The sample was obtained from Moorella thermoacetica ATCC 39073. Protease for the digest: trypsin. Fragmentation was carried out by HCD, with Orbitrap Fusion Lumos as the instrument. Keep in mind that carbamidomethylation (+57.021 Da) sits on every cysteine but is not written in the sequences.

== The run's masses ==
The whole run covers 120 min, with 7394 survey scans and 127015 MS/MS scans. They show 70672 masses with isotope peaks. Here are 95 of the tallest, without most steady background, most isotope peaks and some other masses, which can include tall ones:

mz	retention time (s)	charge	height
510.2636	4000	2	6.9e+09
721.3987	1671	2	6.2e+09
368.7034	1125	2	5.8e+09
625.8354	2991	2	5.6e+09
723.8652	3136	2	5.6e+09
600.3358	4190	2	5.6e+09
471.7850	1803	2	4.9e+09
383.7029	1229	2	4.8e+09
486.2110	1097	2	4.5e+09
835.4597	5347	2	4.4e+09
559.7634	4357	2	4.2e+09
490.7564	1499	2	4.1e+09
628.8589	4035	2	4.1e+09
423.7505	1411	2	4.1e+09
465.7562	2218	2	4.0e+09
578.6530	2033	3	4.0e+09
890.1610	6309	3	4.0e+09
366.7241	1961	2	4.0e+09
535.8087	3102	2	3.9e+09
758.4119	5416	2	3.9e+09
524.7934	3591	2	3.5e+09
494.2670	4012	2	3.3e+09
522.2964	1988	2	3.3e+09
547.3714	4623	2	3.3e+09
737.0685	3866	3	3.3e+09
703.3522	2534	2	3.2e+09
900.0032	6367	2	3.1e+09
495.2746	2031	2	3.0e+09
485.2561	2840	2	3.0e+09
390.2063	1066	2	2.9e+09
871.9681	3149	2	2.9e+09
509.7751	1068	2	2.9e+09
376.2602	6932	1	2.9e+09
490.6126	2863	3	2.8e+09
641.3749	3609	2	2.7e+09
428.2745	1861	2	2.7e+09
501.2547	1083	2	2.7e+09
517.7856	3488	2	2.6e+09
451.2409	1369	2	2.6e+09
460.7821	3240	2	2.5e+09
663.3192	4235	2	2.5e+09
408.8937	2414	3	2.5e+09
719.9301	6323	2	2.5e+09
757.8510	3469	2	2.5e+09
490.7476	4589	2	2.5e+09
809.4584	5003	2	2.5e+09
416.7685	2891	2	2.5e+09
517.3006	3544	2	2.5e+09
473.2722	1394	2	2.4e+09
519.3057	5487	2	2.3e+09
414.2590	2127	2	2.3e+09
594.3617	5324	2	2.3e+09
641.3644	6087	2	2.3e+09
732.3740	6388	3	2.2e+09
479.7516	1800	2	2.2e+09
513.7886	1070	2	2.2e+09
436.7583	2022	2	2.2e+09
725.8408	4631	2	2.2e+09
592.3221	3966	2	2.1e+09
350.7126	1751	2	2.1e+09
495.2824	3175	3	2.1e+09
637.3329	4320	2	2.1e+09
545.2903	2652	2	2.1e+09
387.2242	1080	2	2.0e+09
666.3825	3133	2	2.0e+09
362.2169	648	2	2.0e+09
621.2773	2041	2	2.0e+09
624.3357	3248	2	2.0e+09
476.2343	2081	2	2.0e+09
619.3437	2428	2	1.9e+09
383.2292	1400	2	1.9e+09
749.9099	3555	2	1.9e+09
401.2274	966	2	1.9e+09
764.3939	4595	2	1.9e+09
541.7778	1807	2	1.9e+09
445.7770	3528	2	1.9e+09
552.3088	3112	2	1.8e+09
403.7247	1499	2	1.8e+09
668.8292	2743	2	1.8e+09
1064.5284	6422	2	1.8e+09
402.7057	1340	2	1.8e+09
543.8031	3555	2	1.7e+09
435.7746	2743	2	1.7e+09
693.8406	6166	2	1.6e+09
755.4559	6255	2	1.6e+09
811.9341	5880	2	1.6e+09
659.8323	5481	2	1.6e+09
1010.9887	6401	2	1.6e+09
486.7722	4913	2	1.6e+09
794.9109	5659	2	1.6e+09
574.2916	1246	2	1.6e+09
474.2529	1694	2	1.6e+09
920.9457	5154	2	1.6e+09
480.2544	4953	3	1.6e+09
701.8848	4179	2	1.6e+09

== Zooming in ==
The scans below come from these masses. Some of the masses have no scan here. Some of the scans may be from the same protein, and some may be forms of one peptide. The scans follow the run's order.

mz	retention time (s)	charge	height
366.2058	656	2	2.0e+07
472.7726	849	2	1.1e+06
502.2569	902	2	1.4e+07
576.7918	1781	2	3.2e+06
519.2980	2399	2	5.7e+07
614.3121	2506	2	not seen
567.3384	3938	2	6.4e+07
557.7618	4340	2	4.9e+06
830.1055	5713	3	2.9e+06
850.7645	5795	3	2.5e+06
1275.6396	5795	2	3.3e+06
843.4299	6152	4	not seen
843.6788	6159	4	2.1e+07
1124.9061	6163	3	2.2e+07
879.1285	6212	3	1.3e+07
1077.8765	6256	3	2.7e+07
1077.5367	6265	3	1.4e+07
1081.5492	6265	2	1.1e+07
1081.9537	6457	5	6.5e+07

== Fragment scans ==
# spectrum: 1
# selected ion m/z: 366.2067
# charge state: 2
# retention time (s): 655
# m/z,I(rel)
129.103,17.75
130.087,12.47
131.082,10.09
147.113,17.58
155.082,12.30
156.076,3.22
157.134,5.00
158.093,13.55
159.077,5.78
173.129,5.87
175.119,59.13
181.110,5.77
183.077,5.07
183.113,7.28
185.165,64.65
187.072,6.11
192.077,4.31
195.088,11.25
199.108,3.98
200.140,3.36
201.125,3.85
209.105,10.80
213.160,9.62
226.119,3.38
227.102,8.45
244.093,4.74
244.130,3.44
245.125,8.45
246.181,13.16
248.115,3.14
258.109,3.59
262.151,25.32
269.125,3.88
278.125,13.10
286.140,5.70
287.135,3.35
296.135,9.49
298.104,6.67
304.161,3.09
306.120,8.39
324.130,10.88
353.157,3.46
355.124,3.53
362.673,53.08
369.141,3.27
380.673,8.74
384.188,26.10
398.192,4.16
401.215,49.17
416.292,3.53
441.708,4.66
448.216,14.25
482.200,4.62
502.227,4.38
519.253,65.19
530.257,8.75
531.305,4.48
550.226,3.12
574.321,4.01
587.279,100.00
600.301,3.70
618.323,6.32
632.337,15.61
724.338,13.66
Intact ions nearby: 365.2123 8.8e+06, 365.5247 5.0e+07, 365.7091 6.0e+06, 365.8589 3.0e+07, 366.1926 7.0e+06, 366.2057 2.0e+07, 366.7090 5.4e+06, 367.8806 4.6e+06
First choice: VLAGESR - firm
Annotated peaks: [(175.119, "y1"), (262.151, "y2"), (448.216, "y4"), (519.253, "y5"), (632.337, "y6"), (213.160, "b2"), (158.093, "y1-NH3"), (245.125, "y2-NH3"), (502.227, "y5-NH3"), (185.165, "a2"), (258.109, "int. AGE")]
Probably co-isolated: VISAHGEPER, charge 3, m/z 365.52; its peaks: y2 304.161, y3 401.215, y4 530.257, y5 587.279, y6 724.338

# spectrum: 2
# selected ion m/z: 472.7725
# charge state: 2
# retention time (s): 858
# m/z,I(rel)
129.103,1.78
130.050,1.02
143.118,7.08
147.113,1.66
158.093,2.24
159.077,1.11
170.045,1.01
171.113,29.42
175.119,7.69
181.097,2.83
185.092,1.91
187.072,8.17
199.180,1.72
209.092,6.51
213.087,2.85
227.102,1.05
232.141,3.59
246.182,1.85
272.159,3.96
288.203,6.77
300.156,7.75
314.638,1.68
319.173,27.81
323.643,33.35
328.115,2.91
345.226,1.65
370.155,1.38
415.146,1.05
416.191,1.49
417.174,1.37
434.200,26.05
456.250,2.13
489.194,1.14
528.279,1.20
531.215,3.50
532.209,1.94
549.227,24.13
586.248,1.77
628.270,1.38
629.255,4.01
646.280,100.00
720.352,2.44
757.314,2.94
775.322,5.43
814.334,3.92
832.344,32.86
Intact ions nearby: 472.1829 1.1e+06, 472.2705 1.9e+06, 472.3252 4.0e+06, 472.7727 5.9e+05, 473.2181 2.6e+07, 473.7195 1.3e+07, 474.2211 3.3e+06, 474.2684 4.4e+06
First choice: unidentified
A peptide near this m/z would explain some peaks: LGEPDDSGR, charge 2, m/z 473.22; its peaks: b2 171.113, y1 175.119, y2 232.141, b3 300.156, y3 319.173, y4 434.200, y5 549.227, y6 646.280, y7 775.322, y8 832.344

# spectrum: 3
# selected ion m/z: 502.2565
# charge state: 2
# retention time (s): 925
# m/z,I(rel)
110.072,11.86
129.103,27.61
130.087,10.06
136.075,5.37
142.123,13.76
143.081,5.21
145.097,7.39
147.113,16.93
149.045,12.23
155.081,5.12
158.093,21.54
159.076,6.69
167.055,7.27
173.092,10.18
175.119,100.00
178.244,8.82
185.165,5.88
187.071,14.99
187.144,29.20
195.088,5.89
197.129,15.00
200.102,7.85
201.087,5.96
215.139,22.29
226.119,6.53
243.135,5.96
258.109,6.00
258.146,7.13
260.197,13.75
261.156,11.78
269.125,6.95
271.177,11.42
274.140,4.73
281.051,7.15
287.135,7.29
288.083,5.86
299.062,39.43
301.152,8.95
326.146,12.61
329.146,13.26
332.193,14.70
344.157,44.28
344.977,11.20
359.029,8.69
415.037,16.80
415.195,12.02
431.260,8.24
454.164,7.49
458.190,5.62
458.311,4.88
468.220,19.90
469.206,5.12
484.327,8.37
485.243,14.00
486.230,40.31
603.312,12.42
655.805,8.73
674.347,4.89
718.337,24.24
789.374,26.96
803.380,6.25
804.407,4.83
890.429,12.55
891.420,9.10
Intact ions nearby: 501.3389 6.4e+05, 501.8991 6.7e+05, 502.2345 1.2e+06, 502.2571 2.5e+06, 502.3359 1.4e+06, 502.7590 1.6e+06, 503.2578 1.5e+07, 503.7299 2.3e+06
First choice: ITAN[Deamidated]GDVANK - firm
Annotated peaks: [(147.113, "y1"), (261.156, "y2"), (332.193, "y3"), (431.260, "y4"), (603.312, "y6"), (718.337, "y7"), (789.374, "y8"), (890.429, "y9"), (215.139, "b2"), (129.103, "y1-H2O"), (130.087, "y1-NH3"), (197.129, "b2-H2O"), (187.144, "a2"), (288.083, "int. N[Deamidated]GD")]

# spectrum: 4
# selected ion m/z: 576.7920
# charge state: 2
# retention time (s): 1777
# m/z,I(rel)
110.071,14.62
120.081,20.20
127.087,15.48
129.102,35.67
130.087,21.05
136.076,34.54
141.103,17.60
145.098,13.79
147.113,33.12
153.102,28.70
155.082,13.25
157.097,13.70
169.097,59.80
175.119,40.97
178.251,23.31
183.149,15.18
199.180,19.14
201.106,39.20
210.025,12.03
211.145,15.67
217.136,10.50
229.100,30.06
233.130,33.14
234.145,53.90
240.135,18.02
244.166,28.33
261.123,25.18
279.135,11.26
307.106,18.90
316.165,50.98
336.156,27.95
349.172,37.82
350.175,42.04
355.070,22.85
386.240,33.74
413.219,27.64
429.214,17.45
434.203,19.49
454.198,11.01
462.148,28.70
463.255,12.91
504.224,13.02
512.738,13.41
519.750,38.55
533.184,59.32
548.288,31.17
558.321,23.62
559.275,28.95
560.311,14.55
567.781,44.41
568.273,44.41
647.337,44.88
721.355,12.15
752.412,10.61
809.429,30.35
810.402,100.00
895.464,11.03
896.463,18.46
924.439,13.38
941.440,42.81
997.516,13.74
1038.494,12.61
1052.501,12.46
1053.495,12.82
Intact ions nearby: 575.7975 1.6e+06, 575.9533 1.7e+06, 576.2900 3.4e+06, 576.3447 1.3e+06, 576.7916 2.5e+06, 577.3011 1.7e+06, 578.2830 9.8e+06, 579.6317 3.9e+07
First choice: IPMYSSSPAAK at M+1 - firm
Annotated peaks: [(147.113, "y1"), (386.240, "y4"), (647.337, "y7"), (810.402, "y8"), (941.440, "y9"), (1038.494, "y10"), (519.750, "y10++"), (211.145, "b2"), (129.102, "y1-H2O"), (130.087, "y1-NH3"), (183.149, "a2"), (567.781, "precursor-NH3++"), (240.135, "int. PAA"), (136.076, "imm. Y")]

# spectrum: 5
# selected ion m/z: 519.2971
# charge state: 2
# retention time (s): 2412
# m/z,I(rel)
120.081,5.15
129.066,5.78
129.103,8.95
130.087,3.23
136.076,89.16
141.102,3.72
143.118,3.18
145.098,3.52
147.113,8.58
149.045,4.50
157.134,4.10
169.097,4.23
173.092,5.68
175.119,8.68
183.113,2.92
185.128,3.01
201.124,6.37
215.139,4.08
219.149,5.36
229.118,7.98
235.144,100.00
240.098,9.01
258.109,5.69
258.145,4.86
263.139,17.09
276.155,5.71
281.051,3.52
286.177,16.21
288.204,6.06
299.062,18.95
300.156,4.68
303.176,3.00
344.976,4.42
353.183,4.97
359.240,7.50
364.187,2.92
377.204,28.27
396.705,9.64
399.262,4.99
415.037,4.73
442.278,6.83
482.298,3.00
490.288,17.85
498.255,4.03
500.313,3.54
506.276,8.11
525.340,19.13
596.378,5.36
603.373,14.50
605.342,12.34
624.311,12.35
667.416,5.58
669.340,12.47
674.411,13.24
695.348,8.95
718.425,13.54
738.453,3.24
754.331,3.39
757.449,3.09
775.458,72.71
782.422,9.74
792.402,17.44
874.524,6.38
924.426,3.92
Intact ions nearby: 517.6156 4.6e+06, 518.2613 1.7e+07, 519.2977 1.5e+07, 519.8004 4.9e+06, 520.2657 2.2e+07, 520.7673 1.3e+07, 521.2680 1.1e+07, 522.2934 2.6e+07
First choice: YVTAIITEK - firm
Annotated peaks: [(147.113, "y1"), (276.155, "y2"), (377.204, "y3"), (490.288, "y4"), (603.373, "y5"), (674.411, "y6"), (775.458, "y7"), (874.524, "y8"), (263.139, "b2"), (364.187, "b3"), (129.103, "y1-H2O"), (130.087, "y1-NH3"), (258.145, "y2-H2O"), (757.449, "y7-H2O"), (235.144, "a2"), (145.098, "int. TA-CO"), (157.134, "int. AI-CO"), (173.092, "int. TA"), (183.113, "int. VT-H2O"), (185.128, "int. AI"), (201.124, "int. VT"), (215.139, "int. IT"), (286.177, "int. TAI"), (399.262, "int. TAII"), (136.076, "imm. Y")]
Probably co-isolated: EQLYM[Oxidation]AIR, charge 2, m/z 520.27; its peaks: y1 175.119, b2 258.109, y2 288.204, y3 359.240, y4 506.276, y5 669.340, y6 782.422

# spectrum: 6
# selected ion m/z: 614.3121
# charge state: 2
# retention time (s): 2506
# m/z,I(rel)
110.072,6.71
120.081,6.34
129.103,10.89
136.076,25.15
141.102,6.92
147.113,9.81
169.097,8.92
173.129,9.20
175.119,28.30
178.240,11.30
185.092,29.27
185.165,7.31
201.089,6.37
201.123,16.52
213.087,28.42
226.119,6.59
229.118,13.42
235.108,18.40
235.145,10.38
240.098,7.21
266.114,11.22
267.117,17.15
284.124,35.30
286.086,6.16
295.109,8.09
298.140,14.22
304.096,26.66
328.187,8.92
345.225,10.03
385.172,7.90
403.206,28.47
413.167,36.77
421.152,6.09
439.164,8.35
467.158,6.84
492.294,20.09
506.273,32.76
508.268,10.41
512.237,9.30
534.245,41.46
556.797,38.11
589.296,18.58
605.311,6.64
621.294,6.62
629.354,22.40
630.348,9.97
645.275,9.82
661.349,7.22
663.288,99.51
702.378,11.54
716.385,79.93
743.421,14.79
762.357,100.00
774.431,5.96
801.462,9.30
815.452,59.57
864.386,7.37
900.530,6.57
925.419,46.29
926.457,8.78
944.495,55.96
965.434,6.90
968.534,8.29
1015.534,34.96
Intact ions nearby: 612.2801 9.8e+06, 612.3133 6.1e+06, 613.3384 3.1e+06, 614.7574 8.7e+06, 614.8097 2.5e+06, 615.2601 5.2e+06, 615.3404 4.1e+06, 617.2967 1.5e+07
First choice: DPAEVSHFGLR - firm
Annotated peaks: [(175.119, "y1"), (345.225, "y3"), (492.294, "y4"), (629.354, "y5"), (716.385, "y6"), (815.452, "y7"), (944.495, "y8"), (1015.534, "y9"), (508.268, "y9++"), (556.797, "y10++"), (213.087, "b2"), (284.124, "b3"), (413.167, "b4"), (512.237, "b5"), (266.114, "b3-H2O"), (185.092, "a2"), (385.172, "a4"), (605.311, "precursor-H2O++"), (141.102, "int. PA-CO"), (169.097, "int. PA"), (201.089, "int. AE"), (201.123, "int. EV-CO"), (229.118, "int. EV"), (298.140, "int. PAE"), (110.072, "imm. H"), (120.081, "imm. F")]

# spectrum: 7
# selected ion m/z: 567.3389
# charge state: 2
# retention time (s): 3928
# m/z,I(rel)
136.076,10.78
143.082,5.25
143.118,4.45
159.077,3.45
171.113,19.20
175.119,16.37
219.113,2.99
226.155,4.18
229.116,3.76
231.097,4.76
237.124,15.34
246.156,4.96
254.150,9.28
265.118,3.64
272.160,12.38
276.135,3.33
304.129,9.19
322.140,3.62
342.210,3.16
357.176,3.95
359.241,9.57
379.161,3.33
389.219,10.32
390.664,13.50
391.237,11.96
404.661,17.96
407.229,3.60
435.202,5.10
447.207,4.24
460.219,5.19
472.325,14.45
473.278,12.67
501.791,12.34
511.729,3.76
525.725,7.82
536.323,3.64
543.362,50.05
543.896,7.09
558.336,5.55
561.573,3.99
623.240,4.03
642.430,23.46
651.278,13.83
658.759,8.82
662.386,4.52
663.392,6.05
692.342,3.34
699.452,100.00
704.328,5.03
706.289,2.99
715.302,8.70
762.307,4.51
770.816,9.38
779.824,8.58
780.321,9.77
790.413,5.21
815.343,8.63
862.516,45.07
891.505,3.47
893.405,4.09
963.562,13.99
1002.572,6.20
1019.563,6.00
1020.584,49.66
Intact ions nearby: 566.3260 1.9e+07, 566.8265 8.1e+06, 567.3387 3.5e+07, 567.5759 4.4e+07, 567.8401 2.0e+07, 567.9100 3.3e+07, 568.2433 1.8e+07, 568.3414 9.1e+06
First choice: IGTYGVAILAR - firm
Annotated peaks: [(175.119, "y1"), (246.156, "y2"), (359.241, "y3"), (472.325, "y4"), (543.362, "y5"), (642.430, "y6"), (699.452, "y7"), (862.516, "y8"), (963.562, "y9"), (1020.584, "y10"), (171.113, "b2"), (272.160, "b3"), (342.210, "y3-NH3"), (473.278, "y9-H2O++"), (1002.572, "y10-H2O"), (501.791, "y10-H2O++"), (254.150, "b3-H2O"), (143.118, "a2"), (558.336, "precursor-H2O++"), (159.077, "int. GT"), (237.124, "int. TY-CO"), (265.118, "int. TY"), (304.129, "int. GTY-H2O"), (322.140, "int. GTY"), (379.161, "int. GTYG"), (136.076, "imm. Y")]

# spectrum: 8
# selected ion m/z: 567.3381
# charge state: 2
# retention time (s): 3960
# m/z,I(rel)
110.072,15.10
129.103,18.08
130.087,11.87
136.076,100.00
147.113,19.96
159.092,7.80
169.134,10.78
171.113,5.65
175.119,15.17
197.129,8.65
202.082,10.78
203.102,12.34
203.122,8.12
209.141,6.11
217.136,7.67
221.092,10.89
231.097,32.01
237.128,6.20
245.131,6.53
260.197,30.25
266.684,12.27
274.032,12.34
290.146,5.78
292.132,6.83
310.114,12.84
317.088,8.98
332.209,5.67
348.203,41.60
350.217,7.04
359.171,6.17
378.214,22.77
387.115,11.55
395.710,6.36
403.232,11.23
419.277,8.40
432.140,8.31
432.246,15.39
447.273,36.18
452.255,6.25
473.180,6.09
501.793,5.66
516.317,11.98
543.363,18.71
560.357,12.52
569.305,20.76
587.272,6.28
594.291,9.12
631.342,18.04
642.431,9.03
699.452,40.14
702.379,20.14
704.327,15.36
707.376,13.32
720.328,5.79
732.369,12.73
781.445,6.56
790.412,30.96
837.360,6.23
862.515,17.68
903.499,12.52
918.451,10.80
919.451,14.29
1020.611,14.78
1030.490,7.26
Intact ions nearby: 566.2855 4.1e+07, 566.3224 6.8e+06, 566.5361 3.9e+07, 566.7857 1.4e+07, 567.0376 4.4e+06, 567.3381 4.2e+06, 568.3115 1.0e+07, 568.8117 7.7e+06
The same precursor as scan 7. Shared peaks include scan 7's b2, y1, y5, y6, y7 and y8.
First choice: IGTYGVAILAR - firm
Annotated peaks: [(175.119, "y1"), (543.363, "y5"), (642.431, "y6"), (699.452, "y7"), (862.515, "y8"), (171.113, "b2"), (501.793, "y10-H2O++"), (136.076, "imm. Y")]

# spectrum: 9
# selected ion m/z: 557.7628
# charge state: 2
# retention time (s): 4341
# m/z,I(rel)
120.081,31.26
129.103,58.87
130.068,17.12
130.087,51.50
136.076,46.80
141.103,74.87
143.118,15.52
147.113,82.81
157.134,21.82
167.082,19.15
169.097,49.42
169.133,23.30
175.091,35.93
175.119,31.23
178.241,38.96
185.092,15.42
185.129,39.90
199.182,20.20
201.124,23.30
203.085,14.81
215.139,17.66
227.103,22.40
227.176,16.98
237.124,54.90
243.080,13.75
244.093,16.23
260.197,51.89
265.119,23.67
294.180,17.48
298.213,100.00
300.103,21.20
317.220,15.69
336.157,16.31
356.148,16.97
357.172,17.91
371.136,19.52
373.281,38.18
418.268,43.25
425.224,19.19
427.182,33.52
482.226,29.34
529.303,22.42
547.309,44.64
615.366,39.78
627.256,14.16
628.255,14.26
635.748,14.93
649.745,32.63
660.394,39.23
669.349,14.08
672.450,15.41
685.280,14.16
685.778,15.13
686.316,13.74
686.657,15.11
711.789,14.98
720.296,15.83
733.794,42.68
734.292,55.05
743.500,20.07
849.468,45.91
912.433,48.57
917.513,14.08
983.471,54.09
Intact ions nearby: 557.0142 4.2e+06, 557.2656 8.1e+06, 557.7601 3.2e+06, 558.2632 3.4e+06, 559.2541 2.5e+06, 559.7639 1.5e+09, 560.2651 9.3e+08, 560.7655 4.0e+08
First choice: MADQLMMFK - good
Annotated peaks: [(147.113, "y1"), (294.180, "y2"), (425.224, "y3"), (669.349, "y5"), (912.433, "y7"), (983.471, "y8"), (203.085, "b2"), (129.103, "y1-H2O"), (130.087, "y1-NH3"), (300.103, "b3-H2O"), (175.091, "a2"), (120.081, "imm. F")]

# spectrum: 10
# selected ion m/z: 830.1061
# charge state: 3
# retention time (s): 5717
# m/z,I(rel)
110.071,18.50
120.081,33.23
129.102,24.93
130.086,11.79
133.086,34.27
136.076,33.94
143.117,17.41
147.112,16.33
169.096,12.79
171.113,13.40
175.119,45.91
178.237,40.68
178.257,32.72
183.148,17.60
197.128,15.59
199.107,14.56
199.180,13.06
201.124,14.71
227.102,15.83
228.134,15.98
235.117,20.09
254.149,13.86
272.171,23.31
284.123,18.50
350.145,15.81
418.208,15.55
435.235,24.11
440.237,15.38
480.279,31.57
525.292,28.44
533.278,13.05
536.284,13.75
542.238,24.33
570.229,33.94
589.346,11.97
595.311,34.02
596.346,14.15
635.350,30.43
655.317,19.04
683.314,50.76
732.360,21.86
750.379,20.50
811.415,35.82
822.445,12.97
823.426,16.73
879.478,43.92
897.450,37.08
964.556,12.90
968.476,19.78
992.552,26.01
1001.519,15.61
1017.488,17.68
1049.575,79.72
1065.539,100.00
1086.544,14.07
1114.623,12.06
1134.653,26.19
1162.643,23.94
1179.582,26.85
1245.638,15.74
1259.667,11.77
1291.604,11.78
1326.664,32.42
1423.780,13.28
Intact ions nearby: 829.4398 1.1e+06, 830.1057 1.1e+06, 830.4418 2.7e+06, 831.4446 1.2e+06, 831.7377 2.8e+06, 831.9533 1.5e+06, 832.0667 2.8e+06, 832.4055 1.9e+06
First choice: GLRPTAPEGIGIFNPAFDVTPYR - firm
Annotated peaks: [(175.119, "y1"), (435.235, "y3"), (536.284, "y4"), (635.350, "y5"), (750.379, "y6"), (897.450, "y7"), (968.476, "y8"), (1065.539, "y9"), (533.278, "y9++"), (1179.582, "y10"), (1326.664, "y11"), (171.113, "b2"), (596.346, "b6"), (822.445, "b8"), (879.478, "b9"), (440.237, "b9++"), (992.552, "b10"), (1049.575, "b11"), (525.292, "b11++"), (1162.643, "b12"), (1423.780, "b14"), (418.208, "y3-NH3"), (732.360, "y6-H2O"), (655.317, "y11-NH3++"), (143.117, "a2"), (964.556, "a10"), (169.096, "int. AP"), (199.107, "int. PT"), (201.124, "int. VT"), (227.102, "int. PE"), (228.134, "int. GIG"), (284.123, "int. PEG"), (120.081, "imm. F"), (136.076, "imm. Y")]

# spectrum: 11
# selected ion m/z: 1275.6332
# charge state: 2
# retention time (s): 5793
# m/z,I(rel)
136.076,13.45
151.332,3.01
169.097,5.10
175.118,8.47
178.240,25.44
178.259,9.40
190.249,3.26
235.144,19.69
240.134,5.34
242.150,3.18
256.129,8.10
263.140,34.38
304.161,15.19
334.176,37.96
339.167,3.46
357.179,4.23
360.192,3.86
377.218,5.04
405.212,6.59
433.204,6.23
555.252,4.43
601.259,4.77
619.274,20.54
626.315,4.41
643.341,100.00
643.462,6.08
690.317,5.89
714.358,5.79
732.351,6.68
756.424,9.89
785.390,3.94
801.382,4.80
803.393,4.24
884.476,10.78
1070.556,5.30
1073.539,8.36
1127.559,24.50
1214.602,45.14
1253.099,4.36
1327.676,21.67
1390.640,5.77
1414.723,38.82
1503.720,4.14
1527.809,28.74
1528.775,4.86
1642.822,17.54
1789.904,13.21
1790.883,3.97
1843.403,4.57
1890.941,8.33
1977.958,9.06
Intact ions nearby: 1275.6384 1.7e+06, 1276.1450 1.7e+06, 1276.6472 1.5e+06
First choice: YVAAPASTFDLSLSGGEQIPIEER - good
Annotated peaks: [(175.118, "y1"), (304.161, "y2"), (433.204, "y3"), (643.341, "y5"), (756.424, "y6"), (884.476, "y7"), (1070.556, "y9"), (1127.559, "y10"), (1214.602, "y11"), (1327.676, "y12"), (1414.723, "y13"), (1527.809, "y14"), (1642.822, "y15"), (1789.904, "y16"), (1890.941, "y17"), (1977.958, "y18"), (1073.539, "y20++"), (263.140, "b2"), (334.176, "b3"), (405.212, "b4"), (626.315, "y5-NH3"), (235.144, "a2"), (377.218, "a4"), (169.097, "int. AP"), (240.134, "int. AAP"), (242.150, "int. QI"), (256.129, "int. PAS"), (357.179, "int. PAST"), (619.274, "int. PASTFD"), (136.076, "imm. Y")]

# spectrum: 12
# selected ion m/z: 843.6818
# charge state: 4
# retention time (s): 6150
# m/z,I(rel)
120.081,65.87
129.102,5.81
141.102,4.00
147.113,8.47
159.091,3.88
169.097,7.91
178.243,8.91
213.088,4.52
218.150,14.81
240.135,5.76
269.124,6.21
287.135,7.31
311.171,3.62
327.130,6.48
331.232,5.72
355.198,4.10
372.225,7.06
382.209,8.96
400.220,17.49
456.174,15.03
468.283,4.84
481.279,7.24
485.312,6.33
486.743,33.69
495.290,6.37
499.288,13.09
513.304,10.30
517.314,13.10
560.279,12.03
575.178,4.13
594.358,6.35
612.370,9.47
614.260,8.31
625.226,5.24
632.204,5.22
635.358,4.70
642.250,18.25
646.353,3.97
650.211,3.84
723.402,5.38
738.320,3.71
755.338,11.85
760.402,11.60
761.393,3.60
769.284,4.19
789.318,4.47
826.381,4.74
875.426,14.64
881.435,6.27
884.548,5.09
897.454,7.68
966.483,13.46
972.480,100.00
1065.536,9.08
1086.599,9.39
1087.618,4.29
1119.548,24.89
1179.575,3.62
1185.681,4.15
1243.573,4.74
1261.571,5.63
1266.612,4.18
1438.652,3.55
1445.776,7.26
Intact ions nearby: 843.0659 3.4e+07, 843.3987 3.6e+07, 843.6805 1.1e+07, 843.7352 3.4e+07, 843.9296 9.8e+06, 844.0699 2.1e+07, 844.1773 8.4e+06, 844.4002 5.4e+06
First choice: DPAEVSHFGLRPTAPEGIGIFNPAFDVTPYR at M+1 - tentative
Annotated peaks: [(635.358, "y5"), (897.454, "y7"), (1065.536, "y9"), (1179.575, "y10"), (213.088, "b2"), (881.435, "b17++"), (966.483, "b19++"), (120.081, "imm. F")]

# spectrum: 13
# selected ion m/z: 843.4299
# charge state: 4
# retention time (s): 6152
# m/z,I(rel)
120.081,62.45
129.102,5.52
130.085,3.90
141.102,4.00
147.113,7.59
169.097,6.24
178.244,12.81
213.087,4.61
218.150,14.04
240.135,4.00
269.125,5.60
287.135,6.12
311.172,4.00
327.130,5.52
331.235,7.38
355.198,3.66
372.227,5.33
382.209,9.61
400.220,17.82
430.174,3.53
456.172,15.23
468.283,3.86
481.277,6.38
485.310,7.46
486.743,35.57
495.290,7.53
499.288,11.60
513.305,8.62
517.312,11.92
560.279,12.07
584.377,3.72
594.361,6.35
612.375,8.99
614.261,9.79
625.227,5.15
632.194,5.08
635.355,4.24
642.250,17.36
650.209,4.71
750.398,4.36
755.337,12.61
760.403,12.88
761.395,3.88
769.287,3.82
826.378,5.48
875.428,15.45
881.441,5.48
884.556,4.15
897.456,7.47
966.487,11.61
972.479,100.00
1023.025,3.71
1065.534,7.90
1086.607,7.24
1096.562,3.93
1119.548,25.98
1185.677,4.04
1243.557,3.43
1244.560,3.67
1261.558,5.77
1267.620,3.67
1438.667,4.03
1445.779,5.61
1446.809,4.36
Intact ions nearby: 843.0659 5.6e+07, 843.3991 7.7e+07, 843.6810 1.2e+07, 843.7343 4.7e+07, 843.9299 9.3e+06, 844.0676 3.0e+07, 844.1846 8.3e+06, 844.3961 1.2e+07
Against scan 10, the neutral mass is about 882.39 Da heavier. Recurring here: scan 10's y5, y7 and y9. Shifted by that mass, divided by the ion's charge: that scan's b9++ to 881.441 (b17++ here), b11++ to 966.487 (b19++ here).
First choice: DPAEVSHFGLRPTAPEGIGIFNPAFDVTPYR - good
Annotated peaks: [(635.355, "y5"), (897.456, "y7"), (1065.534, "y9"), (213.087, "b2"), (881.441, "b17++"), (966.487, "b19++"), (1023.025, "b20++"), (1096.562, "b21++"), (120.081, "imm. F")]
Probably co-isolated: IGGTALVENSM[Oxidation]DGFFPDNEWIAK, charge 3, m/z 843.07; its peaks: y1 147.113, y2 218.150, y3 331.235, b5 400.220, b6 513.305, y4 517.312, b7 612.375, y6 760.403, y7 875.428, y8 972.479, y9 1119.548, y12 1438.667

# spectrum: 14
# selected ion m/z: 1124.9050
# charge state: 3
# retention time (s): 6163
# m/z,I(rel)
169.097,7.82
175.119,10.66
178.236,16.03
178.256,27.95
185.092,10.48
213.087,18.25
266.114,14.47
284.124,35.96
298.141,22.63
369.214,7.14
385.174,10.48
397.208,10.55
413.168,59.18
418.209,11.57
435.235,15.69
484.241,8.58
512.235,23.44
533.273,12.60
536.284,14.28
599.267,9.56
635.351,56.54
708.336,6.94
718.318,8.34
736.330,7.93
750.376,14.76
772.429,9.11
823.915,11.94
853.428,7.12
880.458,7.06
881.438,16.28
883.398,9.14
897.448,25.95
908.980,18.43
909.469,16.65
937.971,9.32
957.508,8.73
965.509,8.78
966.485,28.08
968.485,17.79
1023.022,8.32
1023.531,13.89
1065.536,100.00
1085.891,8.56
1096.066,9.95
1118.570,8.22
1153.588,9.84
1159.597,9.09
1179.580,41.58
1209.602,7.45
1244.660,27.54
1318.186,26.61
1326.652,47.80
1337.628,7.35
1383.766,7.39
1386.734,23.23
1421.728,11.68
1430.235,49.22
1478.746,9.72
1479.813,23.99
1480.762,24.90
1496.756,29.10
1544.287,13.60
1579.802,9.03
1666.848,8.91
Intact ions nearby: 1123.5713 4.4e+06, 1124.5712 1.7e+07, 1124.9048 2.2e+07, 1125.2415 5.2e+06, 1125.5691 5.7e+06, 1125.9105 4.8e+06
First choice: DPAEVSHFGLRPTAPEGIGIFNPAFDVTPYR at M+2 - firm
Annotated peaks: [(175.119, "y1"), (435.235, "y3"), (536.284, "y4"), (635.351, "y5"), (750.376, "y6"), (897.448, "y7"), (968.485, "y8"), (1065.536, "y9"), (533.273, "y9++"), (1179.580, "y10"), (1326.652, "y11"), (1496.756, "y13"), (1666.848, "y15"), (1159.597, "y21++"), (1244.660, "y23++"), (1318.186, "y24++"), (1386.734, "y25++"), (1430.235, "y26++"), (1544.287, "y28++"), (1579.802, "y29++"), (1085.891, "y30+++"), (213.087, "b2"), (284.124, "b3"), (413.168, "b4"), (512.235, "b5"), (599.267, "b6"), (736.330, "b7"), (883.398, "b8"), (1209.602, "b11"), (1478.746, "b14"), (881.438, "b17++"), (937.971, "b18++"), (966.485, "b19++"), (1023.022, "b20++"), (1153.588, "b22++"), (418.209, "y3-NH3"), (1421.728, "y12-H2O"), (266.114, "b3-H2O"), (718.318, "b7-H2O"), (185.092, "a2"), (385.174, "a4"), (484.241, "a5"), (708.336, "a7"), (1118.570, "precursor-NH3+++"), (169.097, "int. PA"), (298.141, "int. PAE"), (397.208, "int. PAEV"), (1023.531, "b20++ 13C")]

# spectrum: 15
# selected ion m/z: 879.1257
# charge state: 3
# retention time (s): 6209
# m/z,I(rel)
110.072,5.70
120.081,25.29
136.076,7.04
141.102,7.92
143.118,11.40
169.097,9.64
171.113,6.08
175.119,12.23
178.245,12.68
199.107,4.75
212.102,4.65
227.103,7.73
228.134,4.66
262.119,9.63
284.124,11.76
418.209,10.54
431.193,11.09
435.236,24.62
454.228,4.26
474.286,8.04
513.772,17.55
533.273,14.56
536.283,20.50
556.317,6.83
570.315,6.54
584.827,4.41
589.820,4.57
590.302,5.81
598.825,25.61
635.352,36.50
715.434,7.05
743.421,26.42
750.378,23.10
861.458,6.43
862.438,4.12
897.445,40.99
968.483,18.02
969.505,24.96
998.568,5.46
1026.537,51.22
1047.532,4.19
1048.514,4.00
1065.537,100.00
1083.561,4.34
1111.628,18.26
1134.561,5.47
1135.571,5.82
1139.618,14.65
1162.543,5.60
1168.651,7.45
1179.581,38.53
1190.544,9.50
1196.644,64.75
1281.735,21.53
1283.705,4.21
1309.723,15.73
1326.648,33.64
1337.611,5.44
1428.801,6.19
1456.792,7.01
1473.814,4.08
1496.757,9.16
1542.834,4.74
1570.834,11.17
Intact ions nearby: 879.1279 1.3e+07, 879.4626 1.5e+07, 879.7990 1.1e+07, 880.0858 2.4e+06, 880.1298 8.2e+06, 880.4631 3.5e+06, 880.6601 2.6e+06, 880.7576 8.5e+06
Relative to scan 10, the neutral mass is about 147.06 Da heavier. Shared peaks include that scan's y5, y6, y7, y8, y9, y9++, y10 and y11. Moved by the same mass, divided by the ion's charge: scan 10's b6 to 743.421 (b7 here), b9 to 1026.537 (b10 here), b9++ to 513.772 (b10++ here), b10 to 1139.618 (b11 here), b11 to 1196.644 (b12 here).
First choice: FGLRPTAPEGIGIFNPAFDVTPYR - firm
Annotated peaks: [(175.119, "y1"), (435.236, "y3"), (536.283, "y4"), (635.352, "y5"), (750.378, "y6"), (897.445, "y7"), (968.483, "y8"), (1065.537, "y9"), (533.273, "y9++"), (1179.581, "y10"), (1326.648, "y11"), (1496.757, "y13"), (474.286, "b4"), (743.421, "b7"), (1026.537, "b10"), (513.772, "b10++"), (1139.618, "b11"), (570.315, "b11++"), (1196.644, "b12"), (598.825, "b12++"), (1309.723, "b13"), (1456.792, "b14"), (1570.834, "b15"), (418.209, "y3-NH3"), (1047.532, "y9-H2O"), (1048.514, "y9-NH3"), (589.820, "b12-H2O++"), (861.458, "b17-NH3++"), (1111.628, "a11"), (1168.651, "a12"), (1281.735, "a13"), (1428.801, "a14"), (1542.834, "a15"), (141.102, "int. AP-CO"), (143.118, "int. GL-CO"), (169.097, "int. AP"), (171.113, "int. GL"), (199.107, "int. PT"), (212.102, "int. NP"), (227.103, "int. PE"), (228.134, "int. GIG"), (262.119, "int. FN"), (284.124, "int. PEG"), (431.193, "int. PAFD"), (454.228, "int. PEGIG"), (120.081, "imm. F"), (136.076, "imm. Y")]

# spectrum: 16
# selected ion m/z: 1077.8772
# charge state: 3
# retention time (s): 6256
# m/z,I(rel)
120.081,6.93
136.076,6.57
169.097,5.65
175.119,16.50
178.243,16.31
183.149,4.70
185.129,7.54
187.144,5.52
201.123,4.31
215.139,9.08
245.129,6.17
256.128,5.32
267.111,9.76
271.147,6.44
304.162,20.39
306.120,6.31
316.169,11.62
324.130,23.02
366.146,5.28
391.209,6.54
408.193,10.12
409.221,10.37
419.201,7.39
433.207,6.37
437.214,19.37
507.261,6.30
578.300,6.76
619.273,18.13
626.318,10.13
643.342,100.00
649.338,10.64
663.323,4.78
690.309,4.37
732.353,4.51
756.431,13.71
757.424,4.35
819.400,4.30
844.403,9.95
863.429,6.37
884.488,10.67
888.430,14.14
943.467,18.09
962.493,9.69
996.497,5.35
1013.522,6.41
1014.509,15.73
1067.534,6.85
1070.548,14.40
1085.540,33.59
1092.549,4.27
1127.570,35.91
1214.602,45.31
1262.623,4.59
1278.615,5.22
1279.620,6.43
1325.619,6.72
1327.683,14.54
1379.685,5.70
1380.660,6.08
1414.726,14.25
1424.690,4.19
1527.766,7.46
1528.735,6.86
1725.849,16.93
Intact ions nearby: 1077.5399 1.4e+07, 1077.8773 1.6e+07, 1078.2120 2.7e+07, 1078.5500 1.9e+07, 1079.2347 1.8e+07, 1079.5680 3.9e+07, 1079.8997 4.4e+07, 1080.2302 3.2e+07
First choice: EHGIPFYVAAPASTFDLSLSGGEQIPIEER at M+1 - firm
Annotated peaks: [(175.119, "y1"), (304.162, "y2"), (433.207, "y3"), (643.342, "y5"), (756.431, "y6"), (884.488, "y7"), (1013.522, "y8"), (507.261, "y8++"), (1070.548, "y9"), (1127.570, "y10"), (1214.602, "y11"), (1327.683, "y12"), (1414.726, "y13"), (267.111, "b2"), (324.130, "b3"), (437.214, "b4"), (844.403, "b7"), (943.467, "b8"), (1014.509, "b9"), (1085.540, "b10"), (1528.735, "b29++"), (626.318, "y5-NH3"), (306.120, "b3-H2O"), (419.201, "b4-H2O"), (663.323, "b6-H2O"), (996.497, "b9-H2O"), (1067.534, "b10-H2O"), (409.221, "a4"), (169.097, "int. AP"), (201.123, "int. LS"), (245.129, "int. PF"), (256.128, "int. PAS"), (408.193, "int. PFY"), (578.300, "int. PFYVA"), (619.273, "int. PASTFD"), (649.338, "int. PFYVAA"), (120.081, "imm. F"), (136.076, "imm. Y")]

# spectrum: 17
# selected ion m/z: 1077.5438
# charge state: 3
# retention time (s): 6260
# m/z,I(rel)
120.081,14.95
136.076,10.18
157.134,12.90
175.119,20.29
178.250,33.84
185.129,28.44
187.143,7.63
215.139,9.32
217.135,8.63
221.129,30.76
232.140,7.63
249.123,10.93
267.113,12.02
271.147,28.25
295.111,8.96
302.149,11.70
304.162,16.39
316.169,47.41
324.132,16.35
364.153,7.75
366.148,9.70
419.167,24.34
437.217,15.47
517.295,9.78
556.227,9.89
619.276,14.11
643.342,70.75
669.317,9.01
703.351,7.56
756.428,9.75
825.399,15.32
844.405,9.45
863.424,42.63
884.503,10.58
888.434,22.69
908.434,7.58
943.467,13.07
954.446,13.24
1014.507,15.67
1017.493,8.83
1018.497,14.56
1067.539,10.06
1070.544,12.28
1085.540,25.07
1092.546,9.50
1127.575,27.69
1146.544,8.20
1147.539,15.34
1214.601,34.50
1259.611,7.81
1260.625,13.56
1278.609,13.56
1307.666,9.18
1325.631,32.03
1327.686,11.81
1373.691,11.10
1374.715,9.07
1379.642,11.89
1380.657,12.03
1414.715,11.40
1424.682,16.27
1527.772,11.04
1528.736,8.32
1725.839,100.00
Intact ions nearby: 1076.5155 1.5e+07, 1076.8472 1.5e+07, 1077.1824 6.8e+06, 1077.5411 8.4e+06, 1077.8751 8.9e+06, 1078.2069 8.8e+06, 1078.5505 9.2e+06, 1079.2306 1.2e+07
Compared with scan 11, this peptide measures about 680.36 Da heavier. Shared peaks include scan 11's y2, y5, y6, y9, y10, y11, y12 and y13.
First choice: EHGIPFYVAAPASTFDLSLSGGEQIPIEER - firm
Annotated peaks: [(175.119, "y1"), (304.162, "y2"), (643.342, "y5"), (756.428, "y6"), (1070.544, "y9"), (1127.575, "y10"), (1214.601, "y11"), (1327.686, "y12"), (1414.715, "y13"), (267.113, "b2"), (324.132, "b3"), (437.217, "b4"), (844.405, "b7"), (943.467, "b8"), (1014.507, "b9"), (1085.540, "b10"), (1528.736, "b29++"), (1067.539, "b10-H2O"), (364.153, "int. TFD"), (619.276, "int. PASTFD"), (120.081, "imm. F"), (136.076, "imm. Y")]

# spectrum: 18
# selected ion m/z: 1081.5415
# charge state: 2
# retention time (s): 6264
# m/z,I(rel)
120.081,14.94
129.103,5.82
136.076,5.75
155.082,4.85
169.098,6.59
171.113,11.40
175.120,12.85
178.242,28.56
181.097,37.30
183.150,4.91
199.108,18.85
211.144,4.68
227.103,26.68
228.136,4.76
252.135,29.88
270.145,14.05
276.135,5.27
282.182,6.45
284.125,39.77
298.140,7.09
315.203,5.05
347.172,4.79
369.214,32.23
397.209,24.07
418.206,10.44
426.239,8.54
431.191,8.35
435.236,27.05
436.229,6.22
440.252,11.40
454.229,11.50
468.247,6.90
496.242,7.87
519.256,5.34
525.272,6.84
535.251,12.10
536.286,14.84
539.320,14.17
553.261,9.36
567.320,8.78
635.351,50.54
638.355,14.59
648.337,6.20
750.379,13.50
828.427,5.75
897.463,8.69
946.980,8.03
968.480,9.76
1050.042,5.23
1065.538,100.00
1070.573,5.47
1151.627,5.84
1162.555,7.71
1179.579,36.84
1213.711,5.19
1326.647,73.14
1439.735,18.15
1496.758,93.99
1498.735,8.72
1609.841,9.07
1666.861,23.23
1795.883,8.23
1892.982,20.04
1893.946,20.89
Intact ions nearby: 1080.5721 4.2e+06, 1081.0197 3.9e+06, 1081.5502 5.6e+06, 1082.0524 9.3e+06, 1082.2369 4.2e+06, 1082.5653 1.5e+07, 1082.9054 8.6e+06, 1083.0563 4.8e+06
Against scan 10, the neutral mass is about 326.23 Da lighter. The peaks in common include that scan's y3, y4, y5, y6, y8, y9, y10 and y11. Shifted by that mass: scan 10's b9 to 553.261 (b6 here).
First choice: PTAPEGIGIFNPAFDVTPYR - good
Annotated peaks: [(175.120, "y1"), (435.236, "y3"), (536.286, "y4"), (635.351, "y5"), (750.379, "y6"), (968.480, "y8"), (1065.538, "y9"), (1179.579, "y10"), (1326.647, "y11"), (1439.735, "y12"), (1496.758, "y13"), (1609.841, "y14"), (1666.861, "y15"), (946.980, "y17++"), (199.108, "b2"), (270.145, "b3"), (496.242, "b5"), (553.261, "b6"), (418.206, "y3-NH3"), (519.256, "y4-NH3"), (1162.555, "y10-NH3"), (181.097, "b2-H2O"), (252.135, "b3-H2O"), (535.251, "b6-H2O"), (648.337, "b7-H2O"), (171.113, "a2"), (468.247, "a5"), (169.098, "int. AP"), (227.103, "int. PE"), (228.136, "int. GIG"), (284.125, "int. PEG"), (298.140, "int. APE"), (397.209, "int. PEGI"), (431.191, "int. PAFD"), (454.229, "int. PEGIG"), (120.081, "imm. F"), (136.076, "imm. Y")]

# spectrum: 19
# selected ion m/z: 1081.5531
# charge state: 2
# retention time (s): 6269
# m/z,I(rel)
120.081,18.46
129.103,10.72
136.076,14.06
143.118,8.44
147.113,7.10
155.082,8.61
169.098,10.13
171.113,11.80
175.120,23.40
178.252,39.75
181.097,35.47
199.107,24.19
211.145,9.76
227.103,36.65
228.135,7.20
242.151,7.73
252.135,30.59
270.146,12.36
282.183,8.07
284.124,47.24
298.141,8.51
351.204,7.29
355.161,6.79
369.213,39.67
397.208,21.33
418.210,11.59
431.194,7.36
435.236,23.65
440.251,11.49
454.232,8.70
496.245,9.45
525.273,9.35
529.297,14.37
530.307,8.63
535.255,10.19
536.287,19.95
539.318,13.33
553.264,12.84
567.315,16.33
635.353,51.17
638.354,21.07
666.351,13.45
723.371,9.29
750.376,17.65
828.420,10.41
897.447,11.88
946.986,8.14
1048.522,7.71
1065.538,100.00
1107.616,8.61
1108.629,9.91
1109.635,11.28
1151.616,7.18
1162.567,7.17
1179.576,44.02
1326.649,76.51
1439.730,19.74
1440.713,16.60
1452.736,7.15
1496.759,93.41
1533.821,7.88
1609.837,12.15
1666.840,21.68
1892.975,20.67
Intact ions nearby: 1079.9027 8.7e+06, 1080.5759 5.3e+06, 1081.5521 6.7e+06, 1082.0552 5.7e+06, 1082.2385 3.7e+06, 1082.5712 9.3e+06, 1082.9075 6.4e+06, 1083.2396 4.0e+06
The same precursor as scan 18 and at about the same time. Recurring here: scan 18's y9, y10, y11, y12, y13, y14, y15 and y17++.
First choice: PTAPEGIGIFNPAFDVTPYR - firm
Annotated peaks: [(175.120, "y1"), (435.236, "y3"), (536.287, "y4"), (635.353, "y5"), (750.376, "y6"), (897.447, "y7"), (1065.538, "y9"), (1179.576, "y10"), (1326.649, "y11"), (1439.730, "y12"), (1496.759, "y13"), (1609.837, "y14"), (1666.840, "y15"), (1892.975, "y17"), (946.986, "y17++"), (199.107, "b2"), (270.146, "b3"), (496.245, "b5"), (553.264, "b6"), (666.351, "b7"), (723.371, "b8"), (418.210, "y3-NH3"), (1048.522, "y9-NH3"), (1162.567, "y10-NH3"), (181.097, "b2-H2O"), (252.135, "b3-H2O"), (535.255, "b6-H2O"), (171.113, "a2"), (242.151, "a3"), (638.354, "a7"), (169.098, "int. AP"), (227.103, "int. PE"), (228.135, "int. GIG"), (284.124, "int. PEG"), (298.141, "int. APE"), (355.161, "int. APEG"), (397.208, "int. PEGI"), (431.194, "int. PAFD"), (454.232, "int. PEGIG"), (567.315, "int. PEGIGI"), (120.081, "imm. F"), (136.076, "imm. Y")]

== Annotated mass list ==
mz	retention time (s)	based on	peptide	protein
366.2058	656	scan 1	VLAGESR	drdI
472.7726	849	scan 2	unknown	-
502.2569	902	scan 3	ITAN[Deamidated]GDVANK	drdI
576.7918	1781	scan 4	IPMYSSSPAAK at M+1	Glutamine synthetase (Q2RG53)
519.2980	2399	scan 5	YVTAIITEK	drdI
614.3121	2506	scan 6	DPAEVSHFGLR	drdI
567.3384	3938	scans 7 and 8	IGTYGVAILAR	drdI
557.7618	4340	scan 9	MADQLMMFK	Glutamine synthetase (Q2RG53)
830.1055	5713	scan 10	GLRPTAPEGIGIFNPAFDVTPYR	drdI
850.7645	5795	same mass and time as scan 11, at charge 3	YVAAPASTFDLSLSGGEQIPIEER	drdI
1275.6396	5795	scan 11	YVAAPASTFDLSLSGGEQIPIEER	drdI
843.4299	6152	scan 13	DPAEVSHFGLRPTAPEGIGIFNPAFDVTPYR	drdI
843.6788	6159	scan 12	DPAEVSHFGLRPTAPEGIGIFNPAFDVTPYR at M+1 (uncertain)	drdI, if the peptide is right
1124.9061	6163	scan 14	DPAEVSHFGLRPTAPEGIGIFNPAFDVTPYR at M+2	drdI
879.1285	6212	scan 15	FGLRPTAPEGIGIFNPAFDVTPYR	drdI
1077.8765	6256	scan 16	EHGIPFYVAAPASTFDLSLSGGEQIPIEER at M+1	drdI
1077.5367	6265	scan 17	EHGIPFYVAAPASTFDLSLSGGEQIPIEER	drdI
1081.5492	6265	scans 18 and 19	PTAPEGIGIFNPAFDVTPYR	drdI
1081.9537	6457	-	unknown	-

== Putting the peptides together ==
- Scans 1, 3, 5, 6, 7, 8, 10, 11, 13, 14, 15, 16, 17, 18 and 19: 11 peptides of 5-deoxyribose 1-phosphate isomerase (drdI, Q2RKL8). These scans cover residues 241-331 and 345-351 of its 351 residues. Scan 12 may belong here too.
- Scans 4 and 9: 2 peptides of Glutamine synthetase (Moth_2299, Q2RG53). These scans cover residues 235-243 and 350-360 of its 475 residues.